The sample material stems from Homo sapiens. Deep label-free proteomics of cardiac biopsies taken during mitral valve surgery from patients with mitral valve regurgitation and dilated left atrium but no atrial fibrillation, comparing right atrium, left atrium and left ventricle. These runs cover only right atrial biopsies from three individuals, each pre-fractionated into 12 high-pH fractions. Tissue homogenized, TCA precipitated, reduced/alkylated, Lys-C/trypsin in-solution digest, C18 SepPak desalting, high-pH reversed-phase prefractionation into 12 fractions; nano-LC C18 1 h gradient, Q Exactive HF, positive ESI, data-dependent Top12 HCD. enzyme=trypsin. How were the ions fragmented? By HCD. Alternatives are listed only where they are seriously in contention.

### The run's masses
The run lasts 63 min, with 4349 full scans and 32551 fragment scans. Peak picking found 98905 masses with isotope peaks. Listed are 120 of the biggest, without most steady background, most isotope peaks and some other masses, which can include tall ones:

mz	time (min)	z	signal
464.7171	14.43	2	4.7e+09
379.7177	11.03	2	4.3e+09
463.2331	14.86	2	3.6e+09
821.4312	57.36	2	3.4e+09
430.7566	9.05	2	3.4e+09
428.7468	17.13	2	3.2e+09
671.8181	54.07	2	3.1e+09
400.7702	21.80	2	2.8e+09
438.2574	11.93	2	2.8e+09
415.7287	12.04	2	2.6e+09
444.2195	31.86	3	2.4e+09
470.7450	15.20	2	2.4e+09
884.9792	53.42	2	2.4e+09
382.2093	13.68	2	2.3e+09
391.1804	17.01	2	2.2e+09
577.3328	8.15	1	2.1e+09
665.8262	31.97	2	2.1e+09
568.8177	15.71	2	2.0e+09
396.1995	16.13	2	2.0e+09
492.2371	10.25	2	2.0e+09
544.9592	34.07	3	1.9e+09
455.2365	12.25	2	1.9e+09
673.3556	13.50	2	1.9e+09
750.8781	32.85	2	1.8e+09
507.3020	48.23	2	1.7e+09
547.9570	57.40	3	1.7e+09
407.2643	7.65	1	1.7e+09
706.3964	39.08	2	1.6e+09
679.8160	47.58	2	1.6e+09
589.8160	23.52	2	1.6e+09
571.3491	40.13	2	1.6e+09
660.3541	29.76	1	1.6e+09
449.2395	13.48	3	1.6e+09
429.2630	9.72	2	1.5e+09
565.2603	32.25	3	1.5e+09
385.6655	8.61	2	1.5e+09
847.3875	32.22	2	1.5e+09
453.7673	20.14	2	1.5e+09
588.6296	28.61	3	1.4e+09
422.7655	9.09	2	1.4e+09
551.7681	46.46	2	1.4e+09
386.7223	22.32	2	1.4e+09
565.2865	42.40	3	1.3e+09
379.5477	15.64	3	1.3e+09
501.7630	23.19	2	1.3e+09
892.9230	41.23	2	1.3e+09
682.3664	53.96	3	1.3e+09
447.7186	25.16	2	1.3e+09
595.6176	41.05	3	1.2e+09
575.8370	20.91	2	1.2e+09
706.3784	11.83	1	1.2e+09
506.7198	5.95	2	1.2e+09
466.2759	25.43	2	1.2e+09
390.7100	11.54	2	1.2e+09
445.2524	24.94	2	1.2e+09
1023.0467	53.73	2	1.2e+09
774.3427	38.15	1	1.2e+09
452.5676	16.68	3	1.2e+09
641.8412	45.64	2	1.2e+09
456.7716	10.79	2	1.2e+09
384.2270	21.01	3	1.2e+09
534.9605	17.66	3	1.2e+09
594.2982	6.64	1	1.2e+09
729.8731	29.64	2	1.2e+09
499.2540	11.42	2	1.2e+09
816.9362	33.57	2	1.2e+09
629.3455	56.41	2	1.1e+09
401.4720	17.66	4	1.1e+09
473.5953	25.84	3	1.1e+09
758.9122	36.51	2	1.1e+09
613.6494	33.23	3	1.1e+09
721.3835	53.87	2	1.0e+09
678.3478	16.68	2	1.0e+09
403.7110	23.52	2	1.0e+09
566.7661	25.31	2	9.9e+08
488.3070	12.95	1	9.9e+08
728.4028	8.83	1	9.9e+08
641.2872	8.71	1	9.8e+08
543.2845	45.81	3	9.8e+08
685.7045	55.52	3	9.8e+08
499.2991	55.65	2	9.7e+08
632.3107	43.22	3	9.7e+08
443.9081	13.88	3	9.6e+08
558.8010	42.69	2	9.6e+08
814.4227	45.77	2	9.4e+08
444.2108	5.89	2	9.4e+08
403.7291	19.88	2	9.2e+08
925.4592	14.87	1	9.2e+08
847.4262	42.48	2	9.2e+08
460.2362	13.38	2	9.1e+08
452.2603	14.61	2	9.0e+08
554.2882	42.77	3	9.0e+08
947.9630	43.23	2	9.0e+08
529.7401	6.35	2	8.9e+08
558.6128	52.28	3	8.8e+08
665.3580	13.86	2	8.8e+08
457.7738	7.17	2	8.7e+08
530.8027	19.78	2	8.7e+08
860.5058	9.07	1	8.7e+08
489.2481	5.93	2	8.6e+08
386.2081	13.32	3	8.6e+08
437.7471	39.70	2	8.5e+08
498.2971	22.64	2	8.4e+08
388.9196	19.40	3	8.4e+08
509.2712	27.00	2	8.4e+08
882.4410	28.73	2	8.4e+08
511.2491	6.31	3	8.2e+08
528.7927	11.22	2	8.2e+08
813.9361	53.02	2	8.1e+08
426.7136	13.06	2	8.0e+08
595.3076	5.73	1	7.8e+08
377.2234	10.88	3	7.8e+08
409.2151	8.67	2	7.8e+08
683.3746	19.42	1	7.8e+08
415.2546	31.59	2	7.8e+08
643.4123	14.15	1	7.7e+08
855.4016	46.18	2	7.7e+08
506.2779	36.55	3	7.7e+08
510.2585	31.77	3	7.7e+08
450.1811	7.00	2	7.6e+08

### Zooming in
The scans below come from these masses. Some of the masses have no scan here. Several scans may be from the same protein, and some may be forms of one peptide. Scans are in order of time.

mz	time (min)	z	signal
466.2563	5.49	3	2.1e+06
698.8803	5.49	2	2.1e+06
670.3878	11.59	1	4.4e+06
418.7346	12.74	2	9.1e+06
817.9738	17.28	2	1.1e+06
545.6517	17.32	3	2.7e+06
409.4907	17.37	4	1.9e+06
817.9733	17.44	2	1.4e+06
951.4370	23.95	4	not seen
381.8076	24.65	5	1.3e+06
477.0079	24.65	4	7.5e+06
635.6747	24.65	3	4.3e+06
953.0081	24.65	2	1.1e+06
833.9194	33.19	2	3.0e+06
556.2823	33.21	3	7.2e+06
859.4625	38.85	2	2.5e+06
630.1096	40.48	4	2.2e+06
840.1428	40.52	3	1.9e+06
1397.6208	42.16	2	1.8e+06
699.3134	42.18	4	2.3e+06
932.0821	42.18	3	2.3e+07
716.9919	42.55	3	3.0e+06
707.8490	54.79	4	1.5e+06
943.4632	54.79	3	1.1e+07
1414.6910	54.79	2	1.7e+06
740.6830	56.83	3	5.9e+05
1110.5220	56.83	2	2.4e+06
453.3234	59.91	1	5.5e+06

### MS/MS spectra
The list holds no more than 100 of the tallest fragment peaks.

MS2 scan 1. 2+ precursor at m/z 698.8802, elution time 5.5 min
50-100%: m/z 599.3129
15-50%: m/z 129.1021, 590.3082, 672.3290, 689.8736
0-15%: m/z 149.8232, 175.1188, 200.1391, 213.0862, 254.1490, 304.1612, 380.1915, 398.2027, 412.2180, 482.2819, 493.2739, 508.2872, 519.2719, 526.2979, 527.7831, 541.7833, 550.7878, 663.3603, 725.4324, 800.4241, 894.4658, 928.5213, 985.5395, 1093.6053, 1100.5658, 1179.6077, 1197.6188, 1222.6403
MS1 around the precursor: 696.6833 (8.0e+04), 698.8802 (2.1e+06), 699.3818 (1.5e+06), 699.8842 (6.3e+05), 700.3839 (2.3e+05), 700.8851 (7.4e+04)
Explained peaks:
mz,ion
175.1188,y1 +R
304.1612,y2 +E
672.3290,y6
800.4241,y7 +K
928.5213,y8 +K
985.5395,y9 +G
493.2739,y9²⁺
1100.5658,y10 +N[+0.9840]
550.7878,y10²⁺
1197.6188,y11 +P
599.3129,y11²⁺
663.3603,y12²⁺ +K
200.1391,b2 +AK
412.2180,b4 +PN[+0.9840]
725.4324,b7 +GKK
1093.6053,b11
1222.6403,b12 +E
541.7833,y10-H2O²⁺
1179.6077,y11-H2O
590.3082,y11-H2O²⁺
689.8736,p-H2O²⁺
213.0862,PN[+0.9840] internal
398.2027,KPN[+0.9840]G internal
526.2979,PN[+0.9840]GKK internal
Call: AKPN[+0.9840]GKKPAAEER (99%)
From: MOB kinase activator 2 (MOB2, Q70IA6)

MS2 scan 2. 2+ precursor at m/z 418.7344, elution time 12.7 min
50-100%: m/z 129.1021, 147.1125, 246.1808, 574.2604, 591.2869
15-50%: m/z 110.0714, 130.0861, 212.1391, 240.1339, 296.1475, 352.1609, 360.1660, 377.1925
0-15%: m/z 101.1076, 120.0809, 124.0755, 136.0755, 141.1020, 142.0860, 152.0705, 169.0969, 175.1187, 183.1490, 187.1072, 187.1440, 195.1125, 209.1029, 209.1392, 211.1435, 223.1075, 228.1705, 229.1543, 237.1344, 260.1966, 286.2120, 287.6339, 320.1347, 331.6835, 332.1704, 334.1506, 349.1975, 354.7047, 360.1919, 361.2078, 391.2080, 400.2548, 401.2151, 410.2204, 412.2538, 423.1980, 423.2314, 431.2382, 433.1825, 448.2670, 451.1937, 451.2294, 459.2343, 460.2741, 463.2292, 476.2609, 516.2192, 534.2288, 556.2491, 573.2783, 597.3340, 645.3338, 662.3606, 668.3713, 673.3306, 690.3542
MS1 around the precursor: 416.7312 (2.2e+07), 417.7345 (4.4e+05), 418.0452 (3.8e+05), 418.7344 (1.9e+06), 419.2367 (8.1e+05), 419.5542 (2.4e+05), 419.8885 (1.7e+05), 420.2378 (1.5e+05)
Explained peaks: no assignments
Call: none found

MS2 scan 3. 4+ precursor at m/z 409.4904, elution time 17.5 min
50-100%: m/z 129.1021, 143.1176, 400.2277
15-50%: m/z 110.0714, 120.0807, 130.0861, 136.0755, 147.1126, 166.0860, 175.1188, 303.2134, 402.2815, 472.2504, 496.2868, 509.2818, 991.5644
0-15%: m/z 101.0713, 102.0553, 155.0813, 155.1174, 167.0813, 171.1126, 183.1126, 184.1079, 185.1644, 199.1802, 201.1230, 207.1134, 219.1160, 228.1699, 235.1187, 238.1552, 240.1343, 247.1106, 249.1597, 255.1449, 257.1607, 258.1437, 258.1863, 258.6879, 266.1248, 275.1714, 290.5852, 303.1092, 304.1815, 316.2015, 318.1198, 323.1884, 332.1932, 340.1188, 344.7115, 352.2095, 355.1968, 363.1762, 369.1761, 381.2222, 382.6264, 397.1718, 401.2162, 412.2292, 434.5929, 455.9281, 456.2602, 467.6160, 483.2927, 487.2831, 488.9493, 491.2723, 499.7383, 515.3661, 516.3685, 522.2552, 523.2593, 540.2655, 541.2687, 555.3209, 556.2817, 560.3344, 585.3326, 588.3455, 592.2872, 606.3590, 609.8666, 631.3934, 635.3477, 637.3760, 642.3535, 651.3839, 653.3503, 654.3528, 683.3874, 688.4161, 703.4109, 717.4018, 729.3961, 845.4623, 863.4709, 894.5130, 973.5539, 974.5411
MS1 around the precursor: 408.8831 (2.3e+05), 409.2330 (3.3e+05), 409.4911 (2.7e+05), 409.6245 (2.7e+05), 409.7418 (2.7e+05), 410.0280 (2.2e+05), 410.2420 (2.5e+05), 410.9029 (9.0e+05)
Explained peaks:
mz,ion
147.1126,y1 +K
275.1714,y2 +Q
412.2292,y3 +H
509.2818,y4 +P
255.1449,y4²⁺
637.3760,y5 +K
894.5130,y8 +GSI
991.5644,y9 +P
496.2868,y9²⁺
560.3344,y10²⁺ +K
609.8666,y11²⁺ +V
683.3874,y12²⁺ +M[+15.9949]
455.9281,y12³⁺
488.9493,y13³⁺ +V
171.1126,b2 +GL
129.1021,y1-H2O
130.0861,y1-NH3
257.1607,y2-H2O
258.1437,y2-NH3
973.5539,y9-H2O
974.5411,y9-NH3
487.2831,y9-H2O²⁺
651.3839,y12-CH4SO²⁺
491.2723,b10-NH3²⁺
555.3209,b11-NH3²⁺
143.1176,a2
355.1968,PGSI internal
363.1762,PHQ internal
483.2927,PGSIK internal
101.0713,Q immonium
110.0714,H immonium
456.2602,y12³⁺ isotope
Call: GLVM[+15.9949]VKPGSIKPHQK (99%)
From: Elongation factor Tu, mitochondrial (TUFM, P49411)

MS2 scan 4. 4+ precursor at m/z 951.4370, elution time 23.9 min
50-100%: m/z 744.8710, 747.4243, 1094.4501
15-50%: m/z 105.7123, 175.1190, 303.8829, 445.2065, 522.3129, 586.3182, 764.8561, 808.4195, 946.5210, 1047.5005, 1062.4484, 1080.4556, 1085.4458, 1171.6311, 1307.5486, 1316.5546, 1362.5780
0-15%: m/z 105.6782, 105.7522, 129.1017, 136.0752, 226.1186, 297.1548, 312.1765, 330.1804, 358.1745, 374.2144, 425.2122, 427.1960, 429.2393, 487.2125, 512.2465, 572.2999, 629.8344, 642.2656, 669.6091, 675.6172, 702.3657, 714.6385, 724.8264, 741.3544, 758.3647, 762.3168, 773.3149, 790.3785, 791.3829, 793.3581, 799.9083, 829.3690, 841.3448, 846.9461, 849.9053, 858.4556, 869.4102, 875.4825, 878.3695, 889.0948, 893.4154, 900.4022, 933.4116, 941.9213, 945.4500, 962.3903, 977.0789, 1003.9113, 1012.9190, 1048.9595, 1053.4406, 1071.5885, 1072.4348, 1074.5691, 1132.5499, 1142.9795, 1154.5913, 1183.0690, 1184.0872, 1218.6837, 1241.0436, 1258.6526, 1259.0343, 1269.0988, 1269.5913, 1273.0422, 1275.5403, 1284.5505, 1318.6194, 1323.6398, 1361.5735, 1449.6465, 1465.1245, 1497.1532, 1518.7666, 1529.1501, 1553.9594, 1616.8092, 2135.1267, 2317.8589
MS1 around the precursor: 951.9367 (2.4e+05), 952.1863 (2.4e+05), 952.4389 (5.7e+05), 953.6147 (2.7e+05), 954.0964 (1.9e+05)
Explained peaks:
mz,ion
175.1190,y1 +R
312.1765,y2 +H
522.3129,y4 +PI
747.4243,y6 +PQ
374.2144,y6²⁺
875.4825,y7 +Q
946.5210,y8 +A
1074.5691,y9 +Q
1171.6311,y10 +P
586.3182,y10²⁺
1258.6526,y11 +S
629.8344,y11²⁺
1518.7666,y13 +PY
808.4195,y14²⁺ +P
900.4022,b8
841.3448,b15²⁺
962.3903,b17²⁺ +NQ
1012.9190,b18²⁺ +T
675.6172,b18³⁺
1094.4501,b19²⁺ +Y
1142.9795,b20²⁺ +P
762.3168,b20³⁺
1273.0422,b22²⁺ +PY
1316.5546,b23²⁺ +S
858.4556,y7-NH3
1154.5913,y10-NH3
702.3657,y12-H2O²⁺
799.9083,y14-NH3²⁺
1003.9113,b18-H2O²⁺
1085.4458,b19-H2O²⁺
1307.5486,b23-H2O²⁺
226.1186,PQ internal
297.1548,PQA internal
358.1745,YPP internal
425.2122,PQAQ internal
445.2065,PPYS internal
136.0752,Y immonium
Call: SSEPVREDSSGM[+15.9949]HHENQTYPPYSPQAQPQPIHR (90%)
From: Tight junction protein 1 (TJP1, Q07157)

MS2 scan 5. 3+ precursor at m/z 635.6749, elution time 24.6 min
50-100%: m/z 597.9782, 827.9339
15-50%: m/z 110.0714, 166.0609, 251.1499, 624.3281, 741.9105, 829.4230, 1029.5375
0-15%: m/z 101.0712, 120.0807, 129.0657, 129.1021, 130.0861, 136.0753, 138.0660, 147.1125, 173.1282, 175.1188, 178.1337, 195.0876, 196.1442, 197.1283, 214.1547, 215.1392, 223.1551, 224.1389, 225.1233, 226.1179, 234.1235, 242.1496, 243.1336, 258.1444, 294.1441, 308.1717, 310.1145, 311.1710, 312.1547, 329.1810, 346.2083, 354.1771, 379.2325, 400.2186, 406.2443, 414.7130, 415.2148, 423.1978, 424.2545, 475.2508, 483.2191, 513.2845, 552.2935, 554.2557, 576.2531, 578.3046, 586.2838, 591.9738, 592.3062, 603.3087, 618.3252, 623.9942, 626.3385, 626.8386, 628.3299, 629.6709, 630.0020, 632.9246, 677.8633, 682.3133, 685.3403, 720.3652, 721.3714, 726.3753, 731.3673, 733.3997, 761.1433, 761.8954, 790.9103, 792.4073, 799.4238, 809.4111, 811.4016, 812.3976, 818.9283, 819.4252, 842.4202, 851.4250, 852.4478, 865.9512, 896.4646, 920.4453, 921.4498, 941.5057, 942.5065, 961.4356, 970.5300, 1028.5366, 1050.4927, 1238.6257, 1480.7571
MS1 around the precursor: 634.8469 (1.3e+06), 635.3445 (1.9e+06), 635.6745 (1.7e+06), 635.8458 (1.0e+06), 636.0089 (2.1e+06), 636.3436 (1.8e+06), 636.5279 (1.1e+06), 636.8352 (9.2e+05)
Explained peaks:
mz,ion
175.1188,y1 +R
685.3403,y5
513.2845,y8²⁺ +ALR
628.3299,y10²⁺ +TE
677.8633,y11²⁺ +V
741.9105,y12²⁺ +K
799.4238,y13²⁺ +D
827.9339,y14²⁺ +G
552.2935,y14³⁺
896.4646,y15²⁺ +H
597.9782,y15³⁺
251.1499,b2 +IH
308.1717,b3 +G
423.1978,b4 +D
865.9512,b15²⁺
1238.6257,y10-NH3
790.9103,y13-NH3²⁺
818.9283,y14-H2O²⁺
819.4252,y14-NH3²⁺
733.3997,b7-H2O
223.1551,a2
629.6709,p-H2O³⁺
630.0020,p-NH3³⁺
310.1145,HGD internal
400.2186,GDKV internal
415.2148,TEAL internal
110.0714,H immonium
120.0807,F immonium
Call: IHGDKVTEALRPFHER (99%)
From: Dedicator of cytokinesis protein 1 (DOCK1, Q14185)

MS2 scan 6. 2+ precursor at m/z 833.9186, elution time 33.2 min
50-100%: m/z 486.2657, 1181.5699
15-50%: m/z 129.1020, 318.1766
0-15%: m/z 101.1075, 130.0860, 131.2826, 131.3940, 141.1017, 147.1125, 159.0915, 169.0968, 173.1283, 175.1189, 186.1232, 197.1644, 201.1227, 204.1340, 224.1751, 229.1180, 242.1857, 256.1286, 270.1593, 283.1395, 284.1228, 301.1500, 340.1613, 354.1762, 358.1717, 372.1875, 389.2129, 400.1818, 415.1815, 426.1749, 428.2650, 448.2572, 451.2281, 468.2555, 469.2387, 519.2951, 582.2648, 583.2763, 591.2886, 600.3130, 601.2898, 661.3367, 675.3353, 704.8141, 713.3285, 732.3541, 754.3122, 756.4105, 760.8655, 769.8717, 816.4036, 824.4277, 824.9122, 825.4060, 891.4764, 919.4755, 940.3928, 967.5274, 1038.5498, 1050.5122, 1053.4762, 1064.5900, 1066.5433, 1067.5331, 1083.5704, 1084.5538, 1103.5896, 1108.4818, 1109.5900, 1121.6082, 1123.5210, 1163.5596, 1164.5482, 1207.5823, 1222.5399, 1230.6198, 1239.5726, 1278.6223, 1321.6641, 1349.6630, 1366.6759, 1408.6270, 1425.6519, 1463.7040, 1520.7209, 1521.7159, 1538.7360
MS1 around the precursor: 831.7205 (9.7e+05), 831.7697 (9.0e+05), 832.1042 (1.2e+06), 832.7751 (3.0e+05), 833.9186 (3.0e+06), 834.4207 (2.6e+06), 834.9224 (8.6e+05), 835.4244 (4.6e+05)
Explained peaks:
mz,ion
147.1125,y1 +K
204.1340,y2 +G
318.1766,y3 +N
389.2129,y4 +A
486.2657,y5 +P
601.2898,y6 +D
1067.5331,y9 +RYF
1239.5726,y11 +GD
1425.6519,y12 +W
713.3285,y12²⁺
1538.7360,y13 +L
769.8717,y13²⁺
242.1857,b2 +KL
428.2650,b3 +W
600.3130,b5 +GD
756.4105,b6 +R
919.4755,b7 +Y
1066.5433,b8 +F
1181.5699,b9 +D
591.2886,b9²⁺
1278.6223,b10 +P
1349.6630,b11 +A
675.3353,b11²⁺
1463.7040,b12 +N
732.3541,b12²⁺
1520.7209,b13 +G
760.8655,b13²⁺
129.1020,y1-H2O
130.0860,y1-NH3
186.1232,y2-H2O
301.1500,y3-NH3
372.1875,y4-NH3
469.2387,y5-NH3
1222.5399,y11-NH3
1408.6270,y12-NH3
704.8141,y12-NH3²⁺
1521.7159,y13-NH3
224.1751,b2-H2O
468.2555,b4-NH3
1163.5596,b9-H2O
1164.5482,b9-NH3
101.1075,a1
891.4764,a7
1038.5498,a8
1321.6641,a11
824.9122,p-H2O²⁺
825.4060,p-NH3²⁺
141.1017,PA-CO internal
169.0968,PA internal
283.1395,PAN internal
284.1228,DPA internal
340.1613,PANG internal
582.2648,DRYF internal
159.0915,W immonium
Call: KLWGDRYFDPANGK (99%)
From: Elongation factor 2 (EEF2, P13639)

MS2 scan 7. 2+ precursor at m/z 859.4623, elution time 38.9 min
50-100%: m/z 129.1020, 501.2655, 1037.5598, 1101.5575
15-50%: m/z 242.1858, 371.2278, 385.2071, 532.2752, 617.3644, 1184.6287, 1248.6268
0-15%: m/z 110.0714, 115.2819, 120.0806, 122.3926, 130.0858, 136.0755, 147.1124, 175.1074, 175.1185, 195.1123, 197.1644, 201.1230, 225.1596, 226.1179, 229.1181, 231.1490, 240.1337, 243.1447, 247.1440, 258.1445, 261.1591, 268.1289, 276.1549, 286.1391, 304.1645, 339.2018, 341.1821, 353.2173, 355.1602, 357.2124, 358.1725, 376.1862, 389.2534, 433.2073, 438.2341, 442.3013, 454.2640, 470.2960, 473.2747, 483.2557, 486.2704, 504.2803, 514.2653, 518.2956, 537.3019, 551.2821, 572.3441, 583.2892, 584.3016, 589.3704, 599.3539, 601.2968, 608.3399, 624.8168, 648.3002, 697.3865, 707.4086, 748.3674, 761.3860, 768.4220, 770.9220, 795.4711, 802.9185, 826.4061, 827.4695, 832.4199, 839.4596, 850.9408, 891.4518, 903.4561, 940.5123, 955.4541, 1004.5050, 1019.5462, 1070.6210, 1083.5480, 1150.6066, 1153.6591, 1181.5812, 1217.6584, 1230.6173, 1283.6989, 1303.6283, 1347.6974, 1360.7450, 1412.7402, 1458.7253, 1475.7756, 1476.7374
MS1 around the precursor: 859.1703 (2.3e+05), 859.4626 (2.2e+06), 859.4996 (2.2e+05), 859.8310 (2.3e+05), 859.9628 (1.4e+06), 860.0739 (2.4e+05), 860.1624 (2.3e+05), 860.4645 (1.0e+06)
Explained peaks:
mz,ion
147.1124,y1 +K
276.1549,y2 +E
501.2655,y5 +PGA
648.3002,y6 +M[+15.9949]
761.3860,y7 +L
832.4199,y8 +A
903.4561,y9 +A
1004.5050,y10 +T
1101.5575,y11 +P
551.2821,y11²⁺
1248.6268,y12 +F
624.8168,y12²⁺
1347.6974,y13 +V
1476.7374,y14 +E
802.9185,y15²⁺ +K
242.1858,b2 +LK
371.2278,b3 +E
470.2960,b4 +V
617.3644,b5 +F
1070.6210,b10
1217.6584,b11 +M[+15.9949]
129.1020,y1-H2O
130.0858,y1-NH3
258.1445,y2-H2O
483.2557,y5-H2O
584.3016,y6-CH4SO
768.4220,y8-CH4SO
839.4596,y9-CH4SO
1037.5598,y11-CH4SO
1083.5480,y11-H2O
1184.6287,y12-CH4SO
1230.6173,y12-H2O
1283.6989,y13-CH4SO
1412.7402,y14-CH4SO
1458.7253,y14-H2O
770.9220,y15-CH4SO²⁺
225.1596,b2-NH3
353.2173,b3-H2O
599.3539,b5-H2O
697.3865,b6-NH3
940.5123,b9-NH3
1153.6591,b11-CH4SO
442.3013,a4
589.3704,a5
850.9408,p-NH3²⁺
201.1230,EV-CO internal
226.1179,PGA internal
229.1181,EV internal
247.1440,VF internal
339.2018,KEV-H2O internal
341.1821,PTAA internal
355.1602,PGAE internal
357.2124,KEV internal
358.1725,EVF-H2O internal
376.1862,EVF internal
454.2640,PTAAL internal
504.2803,KEVF internal
601.2968,PTAALM[+15.9949] internal
120.0806,F immonium
Call: LKEVFPTAALM[+15.9949]PGAEK (99%)
From: Pseudouridine-5'-phosphatase (PUDP, Q08623)

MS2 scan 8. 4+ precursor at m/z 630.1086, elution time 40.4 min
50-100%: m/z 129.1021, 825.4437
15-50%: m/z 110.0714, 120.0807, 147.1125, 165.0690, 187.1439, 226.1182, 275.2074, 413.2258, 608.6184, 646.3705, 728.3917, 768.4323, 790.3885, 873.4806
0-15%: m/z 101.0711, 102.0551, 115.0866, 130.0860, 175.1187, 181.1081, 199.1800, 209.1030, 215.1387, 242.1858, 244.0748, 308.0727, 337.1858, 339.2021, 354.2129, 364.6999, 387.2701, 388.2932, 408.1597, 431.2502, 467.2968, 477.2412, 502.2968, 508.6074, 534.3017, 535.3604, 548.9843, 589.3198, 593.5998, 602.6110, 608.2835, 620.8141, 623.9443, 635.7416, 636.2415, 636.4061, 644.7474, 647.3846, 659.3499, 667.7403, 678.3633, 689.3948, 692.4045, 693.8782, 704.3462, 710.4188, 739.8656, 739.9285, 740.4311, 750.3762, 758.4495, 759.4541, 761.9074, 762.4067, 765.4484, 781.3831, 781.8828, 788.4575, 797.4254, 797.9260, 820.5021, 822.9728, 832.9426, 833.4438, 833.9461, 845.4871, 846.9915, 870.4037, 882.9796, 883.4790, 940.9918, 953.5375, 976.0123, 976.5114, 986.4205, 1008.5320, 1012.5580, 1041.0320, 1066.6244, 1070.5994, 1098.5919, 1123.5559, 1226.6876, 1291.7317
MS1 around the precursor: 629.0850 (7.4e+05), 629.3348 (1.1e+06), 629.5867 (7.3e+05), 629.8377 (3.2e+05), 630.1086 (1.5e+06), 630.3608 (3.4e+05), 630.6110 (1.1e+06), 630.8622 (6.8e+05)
Explained peaks:
mz,ion
175.1187,y1 +R
387.2701,y3 +IV
502.2968,y4 +D
728.3917,y6 +PE
364.6999,y6²⁺
825.4437,y7 +P
413.2258,y7²⁺
953.5375,y8 +K
1066.6244,y9 +L
1291.7317,y11 +PQ
646.3705,y11²⁺
431.2502,y11³⁺
710.4188,y12²⁺ +K
822.9728,y14²⁺ +PQ
548.9843,y14³⁺
768.4323,y19³⁺
215.1387,b2 +TL
534.3017,b4 +YR
647.3846,b5 +I
873.4806,b7 +PE
1098.5919,b9 +PQ
1226.6876,b10 +K
846.9915,b14²⁺
765.4484,y13-H2O²⁺
187.1439,a2
845.4871,a7
1070.5994,a9
339.2021,PQL internal
354.2129,PQK internal
467.2968,KPQL internal
692.4045,PQKPQL internal
101.0711,Q immonium
102.0551,E immonium
Call: TLYRIPEPQKPQLKPPEDIVR (99%)
From: Tight junction protein 1 (TJP1, Q07157)

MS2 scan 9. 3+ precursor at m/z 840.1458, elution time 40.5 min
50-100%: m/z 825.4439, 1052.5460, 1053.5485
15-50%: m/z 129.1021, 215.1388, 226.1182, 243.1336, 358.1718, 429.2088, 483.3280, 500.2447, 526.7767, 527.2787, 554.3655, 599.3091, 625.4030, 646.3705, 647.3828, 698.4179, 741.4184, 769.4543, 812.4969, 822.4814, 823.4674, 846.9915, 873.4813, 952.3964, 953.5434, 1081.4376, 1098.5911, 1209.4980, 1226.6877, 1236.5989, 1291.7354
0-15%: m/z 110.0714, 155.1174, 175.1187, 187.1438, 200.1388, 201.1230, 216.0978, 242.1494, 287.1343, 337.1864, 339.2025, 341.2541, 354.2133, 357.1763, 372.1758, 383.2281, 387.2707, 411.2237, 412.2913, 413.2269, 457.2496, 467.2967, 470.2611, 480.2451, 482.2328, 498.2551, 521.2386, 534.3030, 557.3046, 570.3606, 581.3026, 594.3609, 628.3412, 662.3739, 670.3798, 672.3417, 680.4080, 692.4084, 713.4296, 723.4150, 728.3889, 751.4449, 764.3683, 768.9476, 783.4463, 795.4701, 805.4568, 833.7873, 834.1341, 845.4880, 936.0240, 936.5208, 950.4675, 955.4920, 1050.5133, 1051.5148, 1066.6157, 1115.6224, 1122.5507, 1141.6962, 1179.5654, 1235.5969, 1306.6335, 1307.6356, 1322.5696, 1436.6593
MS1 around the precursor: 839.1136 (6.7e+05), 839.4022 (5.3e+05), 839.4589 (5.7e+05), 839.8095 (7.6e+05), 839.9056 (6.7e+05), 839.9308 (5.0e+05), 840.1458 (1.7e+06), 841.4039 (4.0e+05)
Explained peaks:
mz,ion
175.1187,y1 +R
387.2707,y3 +IV
728.3889,y6 +PED
825.4439,y7 +P
413.2269,y7²⁺
953.5434,y8 +K
1066.6157,y9 +L
1291.7354,y11 +PQ
646.3705,y11²⁺
936.0240,y16²⁺
215.1388,b2 +TL
534.3030,b4 +YR
647.3828,b5 +I
873.4813,b7 +PE
1098.5911,b9 +PQ
1226.6877,b10 +K
662.3739,b11²⁺ +P
846.9915,b14²⁺ +QLK
936.5208,y8-NH3
187.1438,a2
845.4880,a7
834.1341,p-NH3³⁺
339.2025,PQL internal
354.2133,PQK internal
467.2967,KPQL internal
692.4084,PQKPQL internal
Call: TLYRIPEPQKPQLKPPEDIVR as its M+1 isotope (99%)
From: Tight junction protein 1 (TJP1, Q07157)

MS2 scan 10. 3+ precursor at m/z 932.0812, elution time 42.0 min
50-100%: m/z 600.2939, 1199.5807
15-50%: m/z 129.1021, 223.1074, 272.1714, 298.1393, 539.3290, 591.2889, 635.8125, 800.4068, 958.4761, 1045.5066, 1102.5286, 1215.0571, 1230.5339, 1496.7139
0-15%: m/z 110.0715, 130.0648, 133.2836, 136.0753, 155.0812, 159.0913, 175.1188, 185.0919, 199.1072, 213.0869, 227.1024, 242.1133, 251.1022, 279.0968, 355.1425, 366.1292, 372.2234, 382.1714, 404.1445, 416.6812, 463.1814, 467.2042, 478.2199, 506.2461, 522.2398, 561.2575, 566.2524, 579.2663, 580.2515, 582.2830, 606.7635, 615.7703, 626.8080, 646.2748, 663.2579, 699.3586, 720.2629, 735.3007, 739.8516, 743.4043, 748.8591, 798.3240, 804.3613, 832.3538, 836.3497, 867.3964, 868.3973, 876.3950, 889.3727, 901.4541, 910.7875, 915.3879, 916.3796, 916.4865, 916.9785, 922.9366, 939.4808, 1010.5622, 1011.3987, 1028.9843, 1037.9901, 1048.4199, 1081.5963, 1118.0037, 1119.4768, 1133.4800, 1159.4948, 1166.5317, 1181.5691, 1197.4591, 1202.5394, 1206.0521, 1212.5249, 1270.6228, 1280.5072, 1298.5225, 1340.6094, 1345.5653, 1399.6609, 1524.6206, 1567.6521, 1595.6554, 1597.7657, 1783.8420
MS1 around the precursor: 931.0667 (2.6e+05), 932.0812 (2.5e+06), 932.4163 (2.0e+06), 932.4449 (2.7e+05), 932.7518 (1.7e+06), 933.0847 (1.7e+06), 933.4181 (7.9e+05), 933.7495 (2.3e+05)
Explained peaks:
mz,ion
175.1188,y1 +R
272.1714,y2 +P
539.3290,y5 +PGL
699.3586,y6 +C[+57.0215]
800.4068,y7 +T
901.4541,y8 +T
958.4761,y9 +G
1045.5066,y10 +S
1102.5286,y11 +G
1199.5807,y12 +P
600.2939,y12²⁺
1270.6228,y13 +A
635.8125,y13²⁺
1399.6609,y14 +E
1496.7139,y15 +P
748.8591,y15²⁺
1597.7657,y16 +T
1783.8420,y17 +W
1037.9901,y20²⁺ +PGH
1118.0037,y21²⁺ +C[+57.0215]
1166.5317,y22²⁺ +P
1215.0571,y23²⁺ +P
251.1022,b2 +SY
366.1292,b3 +D
463.1814,b4 +P
720.2629,b6 +PC[+57.0215]
1011.3987,b9 +PGH
1298.5225,b11 +WT
1524.6206,b13 +PE
1595.6554,b14 +A
798.3240,b14²⁺
1181.5691,y12-H2O
591.2889,y12-H2O²⁺
626.8080,y13-H2O²⁺
739.8516,y15-H2O²⁺
1028.9843,y20-H2O²⁺
1206.0521,y23-H2O²⁺
1280.5072,b11-H2O
223.1074,a2
1567.6521,a14
155.0812,PG internal
185.0919,DP-CO internal
199.1072,TP internal
213.0869,DP internal
227.1024,PE internal
242.1133,PGS internal
279.0968,YD internal
298.1393,PEA internal
355.1425,PPC[+57.0215] internal
478.2199,PGHW internal
579.2663,PGHWT internal
646.2748,PPC[+57.0215]PGH internal
735.3007,PC[+57.0215]PGHW internal
110.0715,H immonium
136.0753,Y immonium
159.0913,W immonium
Call: SYDPPC[+57.0215]PGHWTPEAPGSGTTC[+57.0215]PGLPR (99%)
From: Nucleolar protein 3 (NOL3, O60936)

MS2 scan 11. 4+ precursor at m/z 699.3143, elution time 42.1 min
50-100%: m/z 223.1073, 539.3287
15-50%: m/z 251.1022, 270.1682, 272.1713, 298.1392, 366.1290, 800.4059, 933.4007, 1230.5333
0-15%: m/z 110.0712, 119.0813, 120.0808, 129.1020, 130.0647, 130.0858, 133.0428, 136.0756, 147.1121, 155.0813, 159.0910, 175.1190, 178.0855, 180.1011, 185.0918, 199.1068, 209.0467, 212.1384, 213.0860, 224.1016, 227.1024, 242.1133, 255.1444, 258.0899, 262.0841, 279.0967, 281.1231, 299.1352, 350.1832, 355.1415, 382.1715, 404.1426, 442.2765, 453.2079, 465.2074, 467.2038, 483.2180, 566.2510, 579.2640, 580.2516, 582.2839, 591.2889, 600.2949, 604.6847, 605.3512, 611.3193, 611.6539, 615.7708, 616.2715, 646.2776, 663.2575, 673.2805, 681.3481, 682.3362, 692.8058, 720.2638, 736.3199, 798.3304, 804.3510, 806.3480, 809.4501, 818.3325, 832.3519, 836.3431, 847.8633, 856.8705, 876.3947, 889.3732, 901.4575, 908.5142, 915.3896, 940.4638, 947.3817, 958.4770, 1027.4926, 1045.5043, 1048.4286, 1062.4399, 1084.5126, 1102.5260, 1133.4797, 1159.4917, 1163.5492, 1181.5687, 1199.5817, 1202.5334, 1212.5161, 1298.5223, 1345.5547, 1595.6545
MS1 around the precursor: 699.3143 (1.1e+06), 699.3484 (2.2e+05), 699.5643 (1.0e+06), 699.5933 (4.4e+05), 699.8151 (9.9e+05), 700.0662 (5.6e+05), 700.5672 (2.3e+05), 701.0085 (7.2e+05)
The same neutral mass as scan 10, at another charge and at about the same time. The peaks in common include scan 10's y5, y7, y8, y9, y10, y11, y12 and y12²⁺.
Explained peaks:
mz,ion
175.1190,y1 +R
272.1713,y2 +P
442.2765,y4 +GL
539.3287,y5 +P
270.1682,y5²⁺
350.1832,y6²⁺ +C[+57.0215]
800.4059,y7 +T
901.4575,y8 +T
958.4770,y9 +G
1045.5043,y10 +S
1102.5260,y11 +G
1199.5817,y12 +P
600.2949,y12²⁺
251.1022,b2 +SY
366.1290,b3 +D
720.2638,b6 +PPC[+57.0215]
1298.5223,b11
1595.6545,b14 +PEA
798.3304,b14²⁺
255.1444,y2-NH3
682.3362,y6-NH3
940.4638,y9-H2O
1027.4926,y10-H2O
1084.5126,y11-H2O
1181.5687,y12-H2O
591.2889,y12-H2O²⁺
223.1073,a2
155.0813,PG internal
185.0918,DP-CO internal
199.1068,TP internal
213.0860,DP internal
224.1016,PGS-H2O internal
227.1024,PE internal
242.1133,PGS internal
258.0899,PC[+57.0215] internal
262.0841,TC[+57.0215] internal
279.0967,YD internal
298.1392,PEA internal
299.1352,PGSG internal
355.1415,PPC[+57.0215] internal
579.2640,PGHWT internal
646.2776,PPC[+57.0215]PGH internal
110.0712,H immonium
133.0428,C(cam) immonium
136.0756,Y immonium
159.0910,W immonium
Call: SYDPPC[+57.0215]PGHWTPEAPGSGTTC[+57.0215]PGLPR (99%)
From: Nucleolar protein 3 (NOL3, O60936)

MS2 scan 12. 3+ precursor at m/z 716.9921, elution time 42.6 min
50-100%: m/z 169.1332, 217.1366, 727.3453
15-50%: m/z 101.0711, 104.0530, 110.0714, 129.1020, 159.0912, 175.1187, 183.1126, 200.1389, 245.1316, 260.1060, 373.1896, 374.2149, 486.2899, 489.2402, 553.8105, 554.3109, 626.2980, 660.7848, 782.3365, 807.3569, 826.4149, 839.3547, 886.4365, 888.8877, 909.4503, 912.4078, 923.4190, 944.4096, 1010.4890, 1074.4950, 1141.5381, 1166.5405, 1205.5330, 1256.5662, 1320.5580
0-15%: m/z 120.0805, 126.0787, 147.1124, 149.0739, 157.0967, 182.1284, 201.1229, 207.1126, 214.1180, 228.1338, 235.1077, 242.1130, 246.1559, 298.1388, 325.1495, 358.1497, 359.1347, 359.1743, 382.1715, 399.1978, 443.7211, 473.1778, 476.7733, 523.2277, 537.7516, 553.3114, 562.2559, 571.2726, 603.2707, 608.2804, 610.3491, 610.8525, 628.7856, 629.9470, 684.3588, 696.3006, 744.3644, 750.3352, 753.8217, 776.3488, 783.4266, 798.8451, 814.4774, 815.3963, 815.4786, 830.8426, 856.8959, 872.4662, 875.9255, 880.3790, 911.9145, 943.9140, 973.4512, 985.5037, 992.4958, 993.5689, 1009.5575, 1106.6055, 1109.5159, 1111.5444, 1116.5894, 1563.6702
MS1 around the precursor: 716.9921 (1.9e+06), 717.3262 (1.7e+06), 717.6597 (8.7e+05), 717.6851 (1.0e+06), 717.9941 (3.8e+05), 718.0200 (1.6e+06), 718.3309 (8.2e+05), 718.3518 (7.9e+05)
Explained peaks:
mz,ion
175.1187,y1 +R
246.1559,y2 +A
374.2149,y3 +Q
489.2402,y4 +D
626.2980,y5 +H
727.3453,y6 +T
826.4149,y7 +V
973.4512,y8 +M[+15.9949]
1074.4950,y9 +T
537.7516,y9²⁺
1205.5330,y10 +M
603.2707,y10²⁺
1320.5580,y11 +D
660.7848,y11²⁺
753.8217,y12²⁺ +W
1563.6702,y13 +G
782.3365,y13²⁺
839.3547,y14²⁺ +N
888.8877,y15²⁺ +V
245.1316,b2 +IM
373.1896,b3 +Q
608.2804,y5-H2O
909.4503,y8-CH4SO
1141.5381,y10-CH4SO
571.2726,y10-CH4SO²⁺
1256.5662,y11-CH4SO
628.7856,y11-CH4SO²⁺
750.3352,y13-CH4SO²⁺
807.3569,y14-CH4SO²⁺
830.8426,y14-NH3²⁺
856.8959,y15-CH4SO²⁺
880.3790,y15-NH3²⁺
944.4096,y16-NH3²⁺
217.1366,a2
183.1126,VT-H2O internal
200.1389,QV-CO internal
201.1229,VT internal
214.1180,VN internal
228.1338,QV internal
260.1060,MQ internal
358.1497,NGW internal
359.1347,GWD internal
359.1743,MQV internal
399.1978,QVNG internal
473.1778,NGWD internal
101.0711,Q immonium
104.0530,M immonium
110.0714,H immonium
159.0912,W immonium
Call: IMQVNGWDMTM[+15.9949]VTHDQAR (99%)
From: Tax1-binding protein 3 (TAX1BP3, O14907)

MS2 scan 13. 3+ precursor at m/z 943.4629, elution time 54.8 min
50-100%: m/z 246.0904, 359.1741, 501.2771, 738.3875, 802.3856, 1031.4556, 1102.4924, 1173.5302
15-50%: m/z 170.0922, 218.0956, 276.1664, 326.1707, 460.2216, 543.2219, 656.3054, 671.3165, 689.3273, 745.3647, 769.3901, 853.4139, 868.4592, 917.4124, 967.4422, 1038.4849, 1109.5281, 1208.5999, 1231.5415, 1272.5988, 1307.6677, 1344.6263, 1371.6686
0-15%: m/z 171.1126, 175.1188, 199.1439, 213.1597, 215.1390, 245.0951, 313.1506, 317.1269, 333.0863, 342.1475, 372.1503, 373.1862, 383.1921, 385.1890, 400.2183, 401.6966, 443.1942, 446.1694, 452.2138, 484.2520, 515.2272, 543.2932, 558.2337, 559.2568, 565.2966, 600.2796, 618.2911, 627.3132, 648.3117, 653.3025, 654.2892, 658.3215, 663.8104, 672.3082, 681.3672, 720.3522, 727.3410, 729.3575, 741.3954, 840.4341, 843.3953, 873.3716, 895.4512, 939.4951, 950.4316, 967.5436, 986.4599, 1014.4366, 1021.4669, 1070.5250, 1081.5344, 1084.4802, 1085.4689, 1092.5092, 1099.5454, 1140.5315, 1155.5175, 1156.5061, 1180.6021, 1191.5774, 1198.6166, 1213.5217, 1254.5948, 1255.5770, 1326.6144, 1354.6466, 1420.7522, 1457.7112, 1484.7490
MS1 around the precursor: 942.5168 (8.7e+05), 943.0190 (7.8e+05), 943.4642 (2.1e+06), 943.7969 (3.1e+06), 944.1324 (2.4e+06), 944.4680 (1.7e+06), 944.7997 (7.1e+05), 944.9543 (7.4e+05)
Explained peaks:
mz,ion
175.1188,y1 +R
276.1664,y2 +T
501.2771,y4 +PQ
648.3117,y5 +M[+15.9949]
745.3647,y6 +P
373.1862,y6²⁺
802.3856,y7 +G
401.6966,y7²⁺
917.4124,y8 +D
1031.4556,y9 +N
1102.4924,y10 +A
1173.5302,y11 +A
1272.5988,y12 +V
1371.6686,y13 +V
1484.7490,y14 +L
1070.5250,y20²⁺
246.0904,b2 +NM
359.1741,b3 +I
460.2216,b4 +T
618.2911,b6 +GT
689.3273,b7 +A
1231.5415,b12
1344.6263,b13 +I
1457.7112,b14 +L
484.2520,y4-NH3
681.3672,y6-CH4SO
738.3875,y7-CH4SO
853.4139,y8-CH4SO
1014.4366,y9-NH3
1084.4802,y10-H2O
1085.4689,y10-NH3
1109.5281,y11-CH4SO
1155.5175,y11-H2O
1156.5061,y11-NH3
1208.5999,y12-CH4SO
1254.5948,y12-H2O
1255.5770,y12-NH3
1307.6677,y13-CH4SO
1354.6466,y13-NH3
1420.7522,y14-CH4SO
342.1475,b3-NH3
443.1942,b4-NH3
600.2796,b6-H2O
671.3165,b7-H2O
1213.5217,b12-H2O
1326.6144,b13-H2O
218.0956,a2
171.1126,VA internal
199.1439,VV internal
213.1597,LV internal
215.1390,IT internal
245.0951,PM[+15.9949] internal
326.1707,PLD internal
333.0863,DGC[+57.0215] internal
372.1503,AAND internal
383.1921,PLDG internal
446.1694,LDGC[+57.0215] internal
543.2219,PLDGC[+57.0215] internal
656.3054,PLDGC[+57.0215]I internal
Call: NMITGTAPLDGC[+57.0215]ILVVAANDGPM[+15.9949]PQTR (99%)
From: Elongation factor Tu, mitochondrial (TUFM, P49411)

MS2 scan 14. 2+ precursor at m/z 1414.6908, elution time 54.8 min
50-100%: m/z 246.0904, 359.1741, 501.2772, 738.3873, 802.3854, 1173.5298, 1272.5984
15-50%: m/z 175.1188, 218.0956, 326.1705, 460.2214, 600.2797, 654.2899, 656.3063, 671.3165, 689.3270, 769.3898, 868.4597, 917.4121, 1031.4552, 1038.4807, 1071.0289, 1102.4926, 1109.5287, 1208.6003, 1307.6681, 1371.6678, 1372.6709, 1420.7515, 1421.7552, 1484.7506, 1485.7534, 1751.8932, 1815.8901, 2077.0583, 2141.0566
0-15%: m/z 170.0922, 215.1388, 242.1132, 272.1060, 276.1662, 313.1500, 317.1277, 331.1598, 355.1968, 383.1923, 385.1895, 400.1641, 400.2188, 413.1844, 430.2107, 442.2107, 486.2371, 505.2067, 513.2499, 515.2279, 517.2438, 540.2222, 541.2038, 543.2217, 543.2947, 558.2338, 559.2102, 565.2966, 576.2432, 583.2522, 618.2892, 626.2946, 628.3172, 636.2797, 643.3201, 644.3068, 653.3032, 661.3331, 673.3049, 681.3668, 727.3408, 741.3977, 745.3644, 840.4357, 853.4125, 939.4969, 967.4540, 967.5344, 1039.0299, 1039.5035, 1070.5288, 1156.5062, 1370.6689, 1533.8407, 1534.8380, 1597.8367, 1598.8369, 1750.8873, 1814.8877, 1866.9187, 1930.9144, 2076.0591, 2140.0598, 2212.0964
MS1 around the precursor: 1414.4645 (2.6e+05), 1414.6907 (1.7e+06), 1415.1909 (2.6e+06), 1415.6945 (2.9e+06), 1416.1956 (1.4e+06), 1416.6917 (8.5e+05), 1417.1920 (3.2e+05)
Same neutral mass as scan 13, in a different charge state and at about the same time. Shared peaks include scan 13's y8, y9, y10, y11, y12, y13, y14 and y20²⁺.
Explained peaks:
mz,ion
175.1188,y1 +R
276.1662,y2 +T
501.2772,y4 +PQ
745.3644,y6 +PM[+15.9949]
802.3854,y7 +G
917.4121,y8 +D
1031.4552,y9 +N
1102.4926,y10 +A
1173.5298,y11 +A
1272.5984,y12 +V
1371.6678,y13 +V
1484.7506,y14 +L
1597.8367,y15 +I
1814.8877,y17 +GC[+57.0215]
2140.0598,y20 +PLD
1070.5288,y20²⁺
246.0904,b2 +NM
359.1741,b3 +I
460.2214,b4 +T
517.2438,b5 +G
618.2892,b6 +T
689.3270,b7 +A
681.3668,y6-CH4SO
738.3873,y7-CH4SO
853.4125,y8-CH4SO
967.4540,y9-CH4SO
1109.5287,y11-CH4SO
1156.5062,y11-NH3
1208.6003,y12-CH4SO
1307.6681,y13-CH4SO
1420.7515,y14-CH4SO
1533.8407,y15-CH4SO
1750.8873,y17-CH4SO
2076.0591,y20-CH4SO
442.2107,b4-H2O
600.2797,b6-H2O
671.3165,b7-H2O
218.0956,a2
661.3331,a7
215.1388,IT internal
326.1705,PLD internal
331.1598,TGTA internal
383.1923,PLDG internal
543.2217,PLDGC[+57.0215] internal
656.3063,PLDGC[+57.0215]I internal
1071.0289,y20²⁺ isotope
1372.6709,y13 isotope
1421.7552,y14-CH4SO isotope
1485.7534,y14 isotope
1534.8380,y15-CH4SO isotope
1598.8369,y15 isotope
1751.8932,y17-CH4SO isotope
1815.8901,y17 isotope
Call: NMITGTAPLDGC[+57.0215]ILVVAANDGPM[+15.9949]PQTR (99%)
From: Elongation factor Tu, mitochondrial (TUFM, P49411)

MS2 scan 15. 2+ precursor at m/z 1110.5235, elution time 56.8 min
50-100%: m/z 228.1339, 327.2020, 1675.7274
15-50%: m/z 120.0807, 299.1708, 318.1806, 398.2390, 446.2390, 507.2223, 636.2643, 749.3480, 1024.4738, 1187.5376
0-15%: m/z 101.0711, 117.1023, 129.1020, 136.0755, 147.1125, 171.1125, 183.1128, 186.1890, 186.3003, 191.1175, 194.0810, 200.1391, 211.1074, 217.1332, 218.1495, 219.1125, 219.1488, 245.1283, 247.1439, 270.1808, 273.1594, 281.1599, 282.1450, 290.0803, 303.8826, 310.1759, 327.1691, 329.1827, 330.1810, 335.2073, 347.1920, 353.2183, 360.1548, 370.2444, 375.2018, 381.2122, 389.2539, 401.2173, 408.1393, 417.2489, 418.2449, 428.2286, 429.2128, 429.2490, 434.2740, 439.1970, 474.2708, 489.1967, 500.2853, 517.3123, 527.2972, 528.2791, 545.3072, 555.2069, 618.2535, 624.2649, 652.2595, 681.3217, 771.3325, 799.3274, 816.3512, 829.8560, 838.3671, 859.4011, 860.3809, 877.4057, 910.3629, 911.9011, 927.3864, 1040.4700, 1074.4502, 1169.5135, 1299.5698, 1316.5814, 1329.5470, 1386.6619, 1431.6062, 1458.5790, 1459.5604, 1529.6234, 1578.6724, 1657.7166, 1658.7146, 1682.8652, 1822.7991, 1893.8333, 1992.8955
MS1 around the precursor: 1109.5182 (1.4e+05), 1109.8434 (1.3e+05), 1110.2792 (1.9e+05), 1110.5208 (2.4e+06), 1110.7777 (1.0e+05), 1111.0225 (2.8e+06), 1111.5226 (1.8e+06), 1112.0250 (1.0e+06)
Explained peaks:
mz,ion
147.1125,y1 +K
218.1495,y2 +A
347.1920,y3 +E
507.2223,y4 +C[+57.0215]
636.2643,y5 +E
749.3480,y6 +I
877.4057,y7 +Q
1024.4738,y8 +F
1187.5376,y9 +Y
1316.5814,y10 +E
1431.6062,y11 +D
1578.6724,y12 +F
1675.7274,y13 +P
838.3671,y13²⁺
1822.7991,y14 +F
911.9011,y14²⁺
1893.8333,y15 +A
1992.8955,y16 +V
228.1339,b2 +VQ
327.2020,b3 +V
398.2390,b4 +A
545.3072,b5 +F
129.1020,y1-H2O
329.1827,y3-H2O
618.2535,y5-H2O
859.4011,y7-H2O
860.3809,y7-NH3
1657.7166,y13-H2O
1658.7146,y13-NH3
829.8560,y13-NH3²⁺
211.1074,b2-NH3
310.1759,b3-NH3
381.2122,b4-NH3
527.2972,b5-H2O
528.2791,b5-NH3
200.1391,a2
370.2444,a4
517.3123,a5
171.1125,VA internal
191.1175,AF-CO internal
217.1332,FP-CO internal
219.1125,AF internal
245.1283,FP internal
290.0803,EC[+57.0215] internal
299.1708,QVA internal
318.1806,VAF internal
360.1548,PFD internal
408.1393,DEY internal
439.1970,YFQ internal
446.2390,QVAF internal
489.1967,PFDE internal
555.2069,FDEY internal
652.2595,PFDEY internal
799.3274,PFDEYF internal
101.0711,Q immonium
120.0807,F immonium
136.0755,Y immonium
Call: VQVAFPFDEYFQIEC[+57.0215]EAK (99%)
From: Neural cell adhesion molecule L1-like protein (CHL1, O00533)

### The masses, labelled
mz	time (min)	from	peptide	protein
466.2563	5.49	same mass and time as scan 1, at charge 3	AKPN[+0.9840]GKKPAAEER	MOB2
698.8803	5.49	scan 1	AKPN[+0.9840]GKKPAAEER	MOB2
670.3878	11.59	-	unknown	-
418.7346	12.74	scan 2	unknown	-
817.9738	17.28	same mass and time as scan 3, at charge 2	GLVM[+15.9949]VKPGSIKPHQK	TUFM
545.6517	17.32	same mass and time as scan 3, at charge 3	GLVM[+15.9949]VKPGSIKPHQK	TUFM
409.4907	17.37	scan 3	GLVM[+15.9949]VKPGSIKPHQK	TUFM
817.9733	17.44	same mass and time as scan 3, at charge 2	GLVM[+15.9949]VKPGSIKPHQK	TUFM
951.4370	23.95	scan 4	SSEPVREDSSGM[+15.9949]HHENQTYPPYSPQAQPQPIHR	TJP1
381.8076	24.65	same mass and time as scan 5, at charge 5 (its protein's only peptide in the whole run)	IHGDKVTEALRPFHER	DOCK1 (rests on one peptide)
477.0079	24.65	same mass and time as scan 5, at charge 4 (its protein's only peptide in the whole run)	IHGDKVTEALRPFHER	DOCK1 (rests on one peptide)
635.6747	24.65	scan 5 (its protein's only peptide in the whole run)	IHGDKVTEALRPFHER	DOCK1 (rests on one peptide)
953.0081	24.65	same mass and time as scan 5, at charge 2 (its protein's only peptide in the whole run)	IHGDKVTEALRPFHER	DOCK1 (rests on one peptide)
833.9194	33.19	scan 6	KLWGDRYFDPANGK	EEF2
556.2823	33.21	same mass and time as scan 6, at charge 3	KLWGDRYFDPANGK	EEF2
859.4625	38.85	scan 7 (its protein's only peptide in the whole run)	LKEVFPTAALM[+15.9949]PGAEK	PUDP (rests on one peptide)
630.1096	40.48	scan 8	TLYRIPEPQKPQLKPPEDIVR	TJP1
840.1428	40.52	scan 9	TLYRIPEPQKPQLKPPEDIVR as its M+1 isotope	TJP1
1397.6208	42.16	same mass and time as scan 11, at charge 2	SYDPPC[+57.0215]PGHWTPEAPGSGTTC[+57.0215]PGLPR	NOL3
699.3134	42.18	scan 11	SYDPPC[+57.0215]PGHWTPEAPGSGTTC[+57.0215]PGLPR	NOL3
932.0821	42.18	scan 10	SYDPPC[+57.0215]PGHWTPEAPGSGTTC[+57.0215]PGLPR	NOL3
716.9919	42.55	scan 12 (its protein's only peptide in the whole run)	IMQVNGWDMTM[+15.9949]VTHDQAR	TAX1BP3 (rests on one peptide)
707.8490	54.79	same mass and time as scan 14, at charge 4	NMITGTAPLDGC[+57.0215]ILVVAANDGPM[+15.9949]PQTR	TUFM
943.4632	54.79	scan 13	NMITGTAPLDGC[+57.0215]ILVVAANDGPM[+15.9949]PQTR	TUFM
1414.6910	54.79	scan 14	NMITGTAPLDGC[+57.0215]ILVVAANDGPM[+15.9949]PQTR	TUFM
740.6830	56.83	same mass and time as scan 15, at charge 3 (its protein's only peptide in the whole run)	VQVAFPFDEYFQIEC[+57.0215]EAK	CHL1 (rests on one peptide)
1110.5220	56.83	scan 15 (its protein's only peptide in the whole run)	VQVAFPFDEYFQIEC[+57.0215]EAK	CHL1 (rests on one peptide)
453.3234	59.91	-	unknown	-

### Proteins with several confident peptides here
- Scans 3, 13 and 14: 2 peptides of Elongation factor Tu, mitochondrial (TUFM, P49411). These scans cover residues 139-165 and 340-354 of its 455 residues.
- Scans 4, 8 and 9: 2 peptides of Tight junction protein 1 (TJP1, Q07157). These scans cover residues 877-909 and 1322-1342 of its 1748 residues.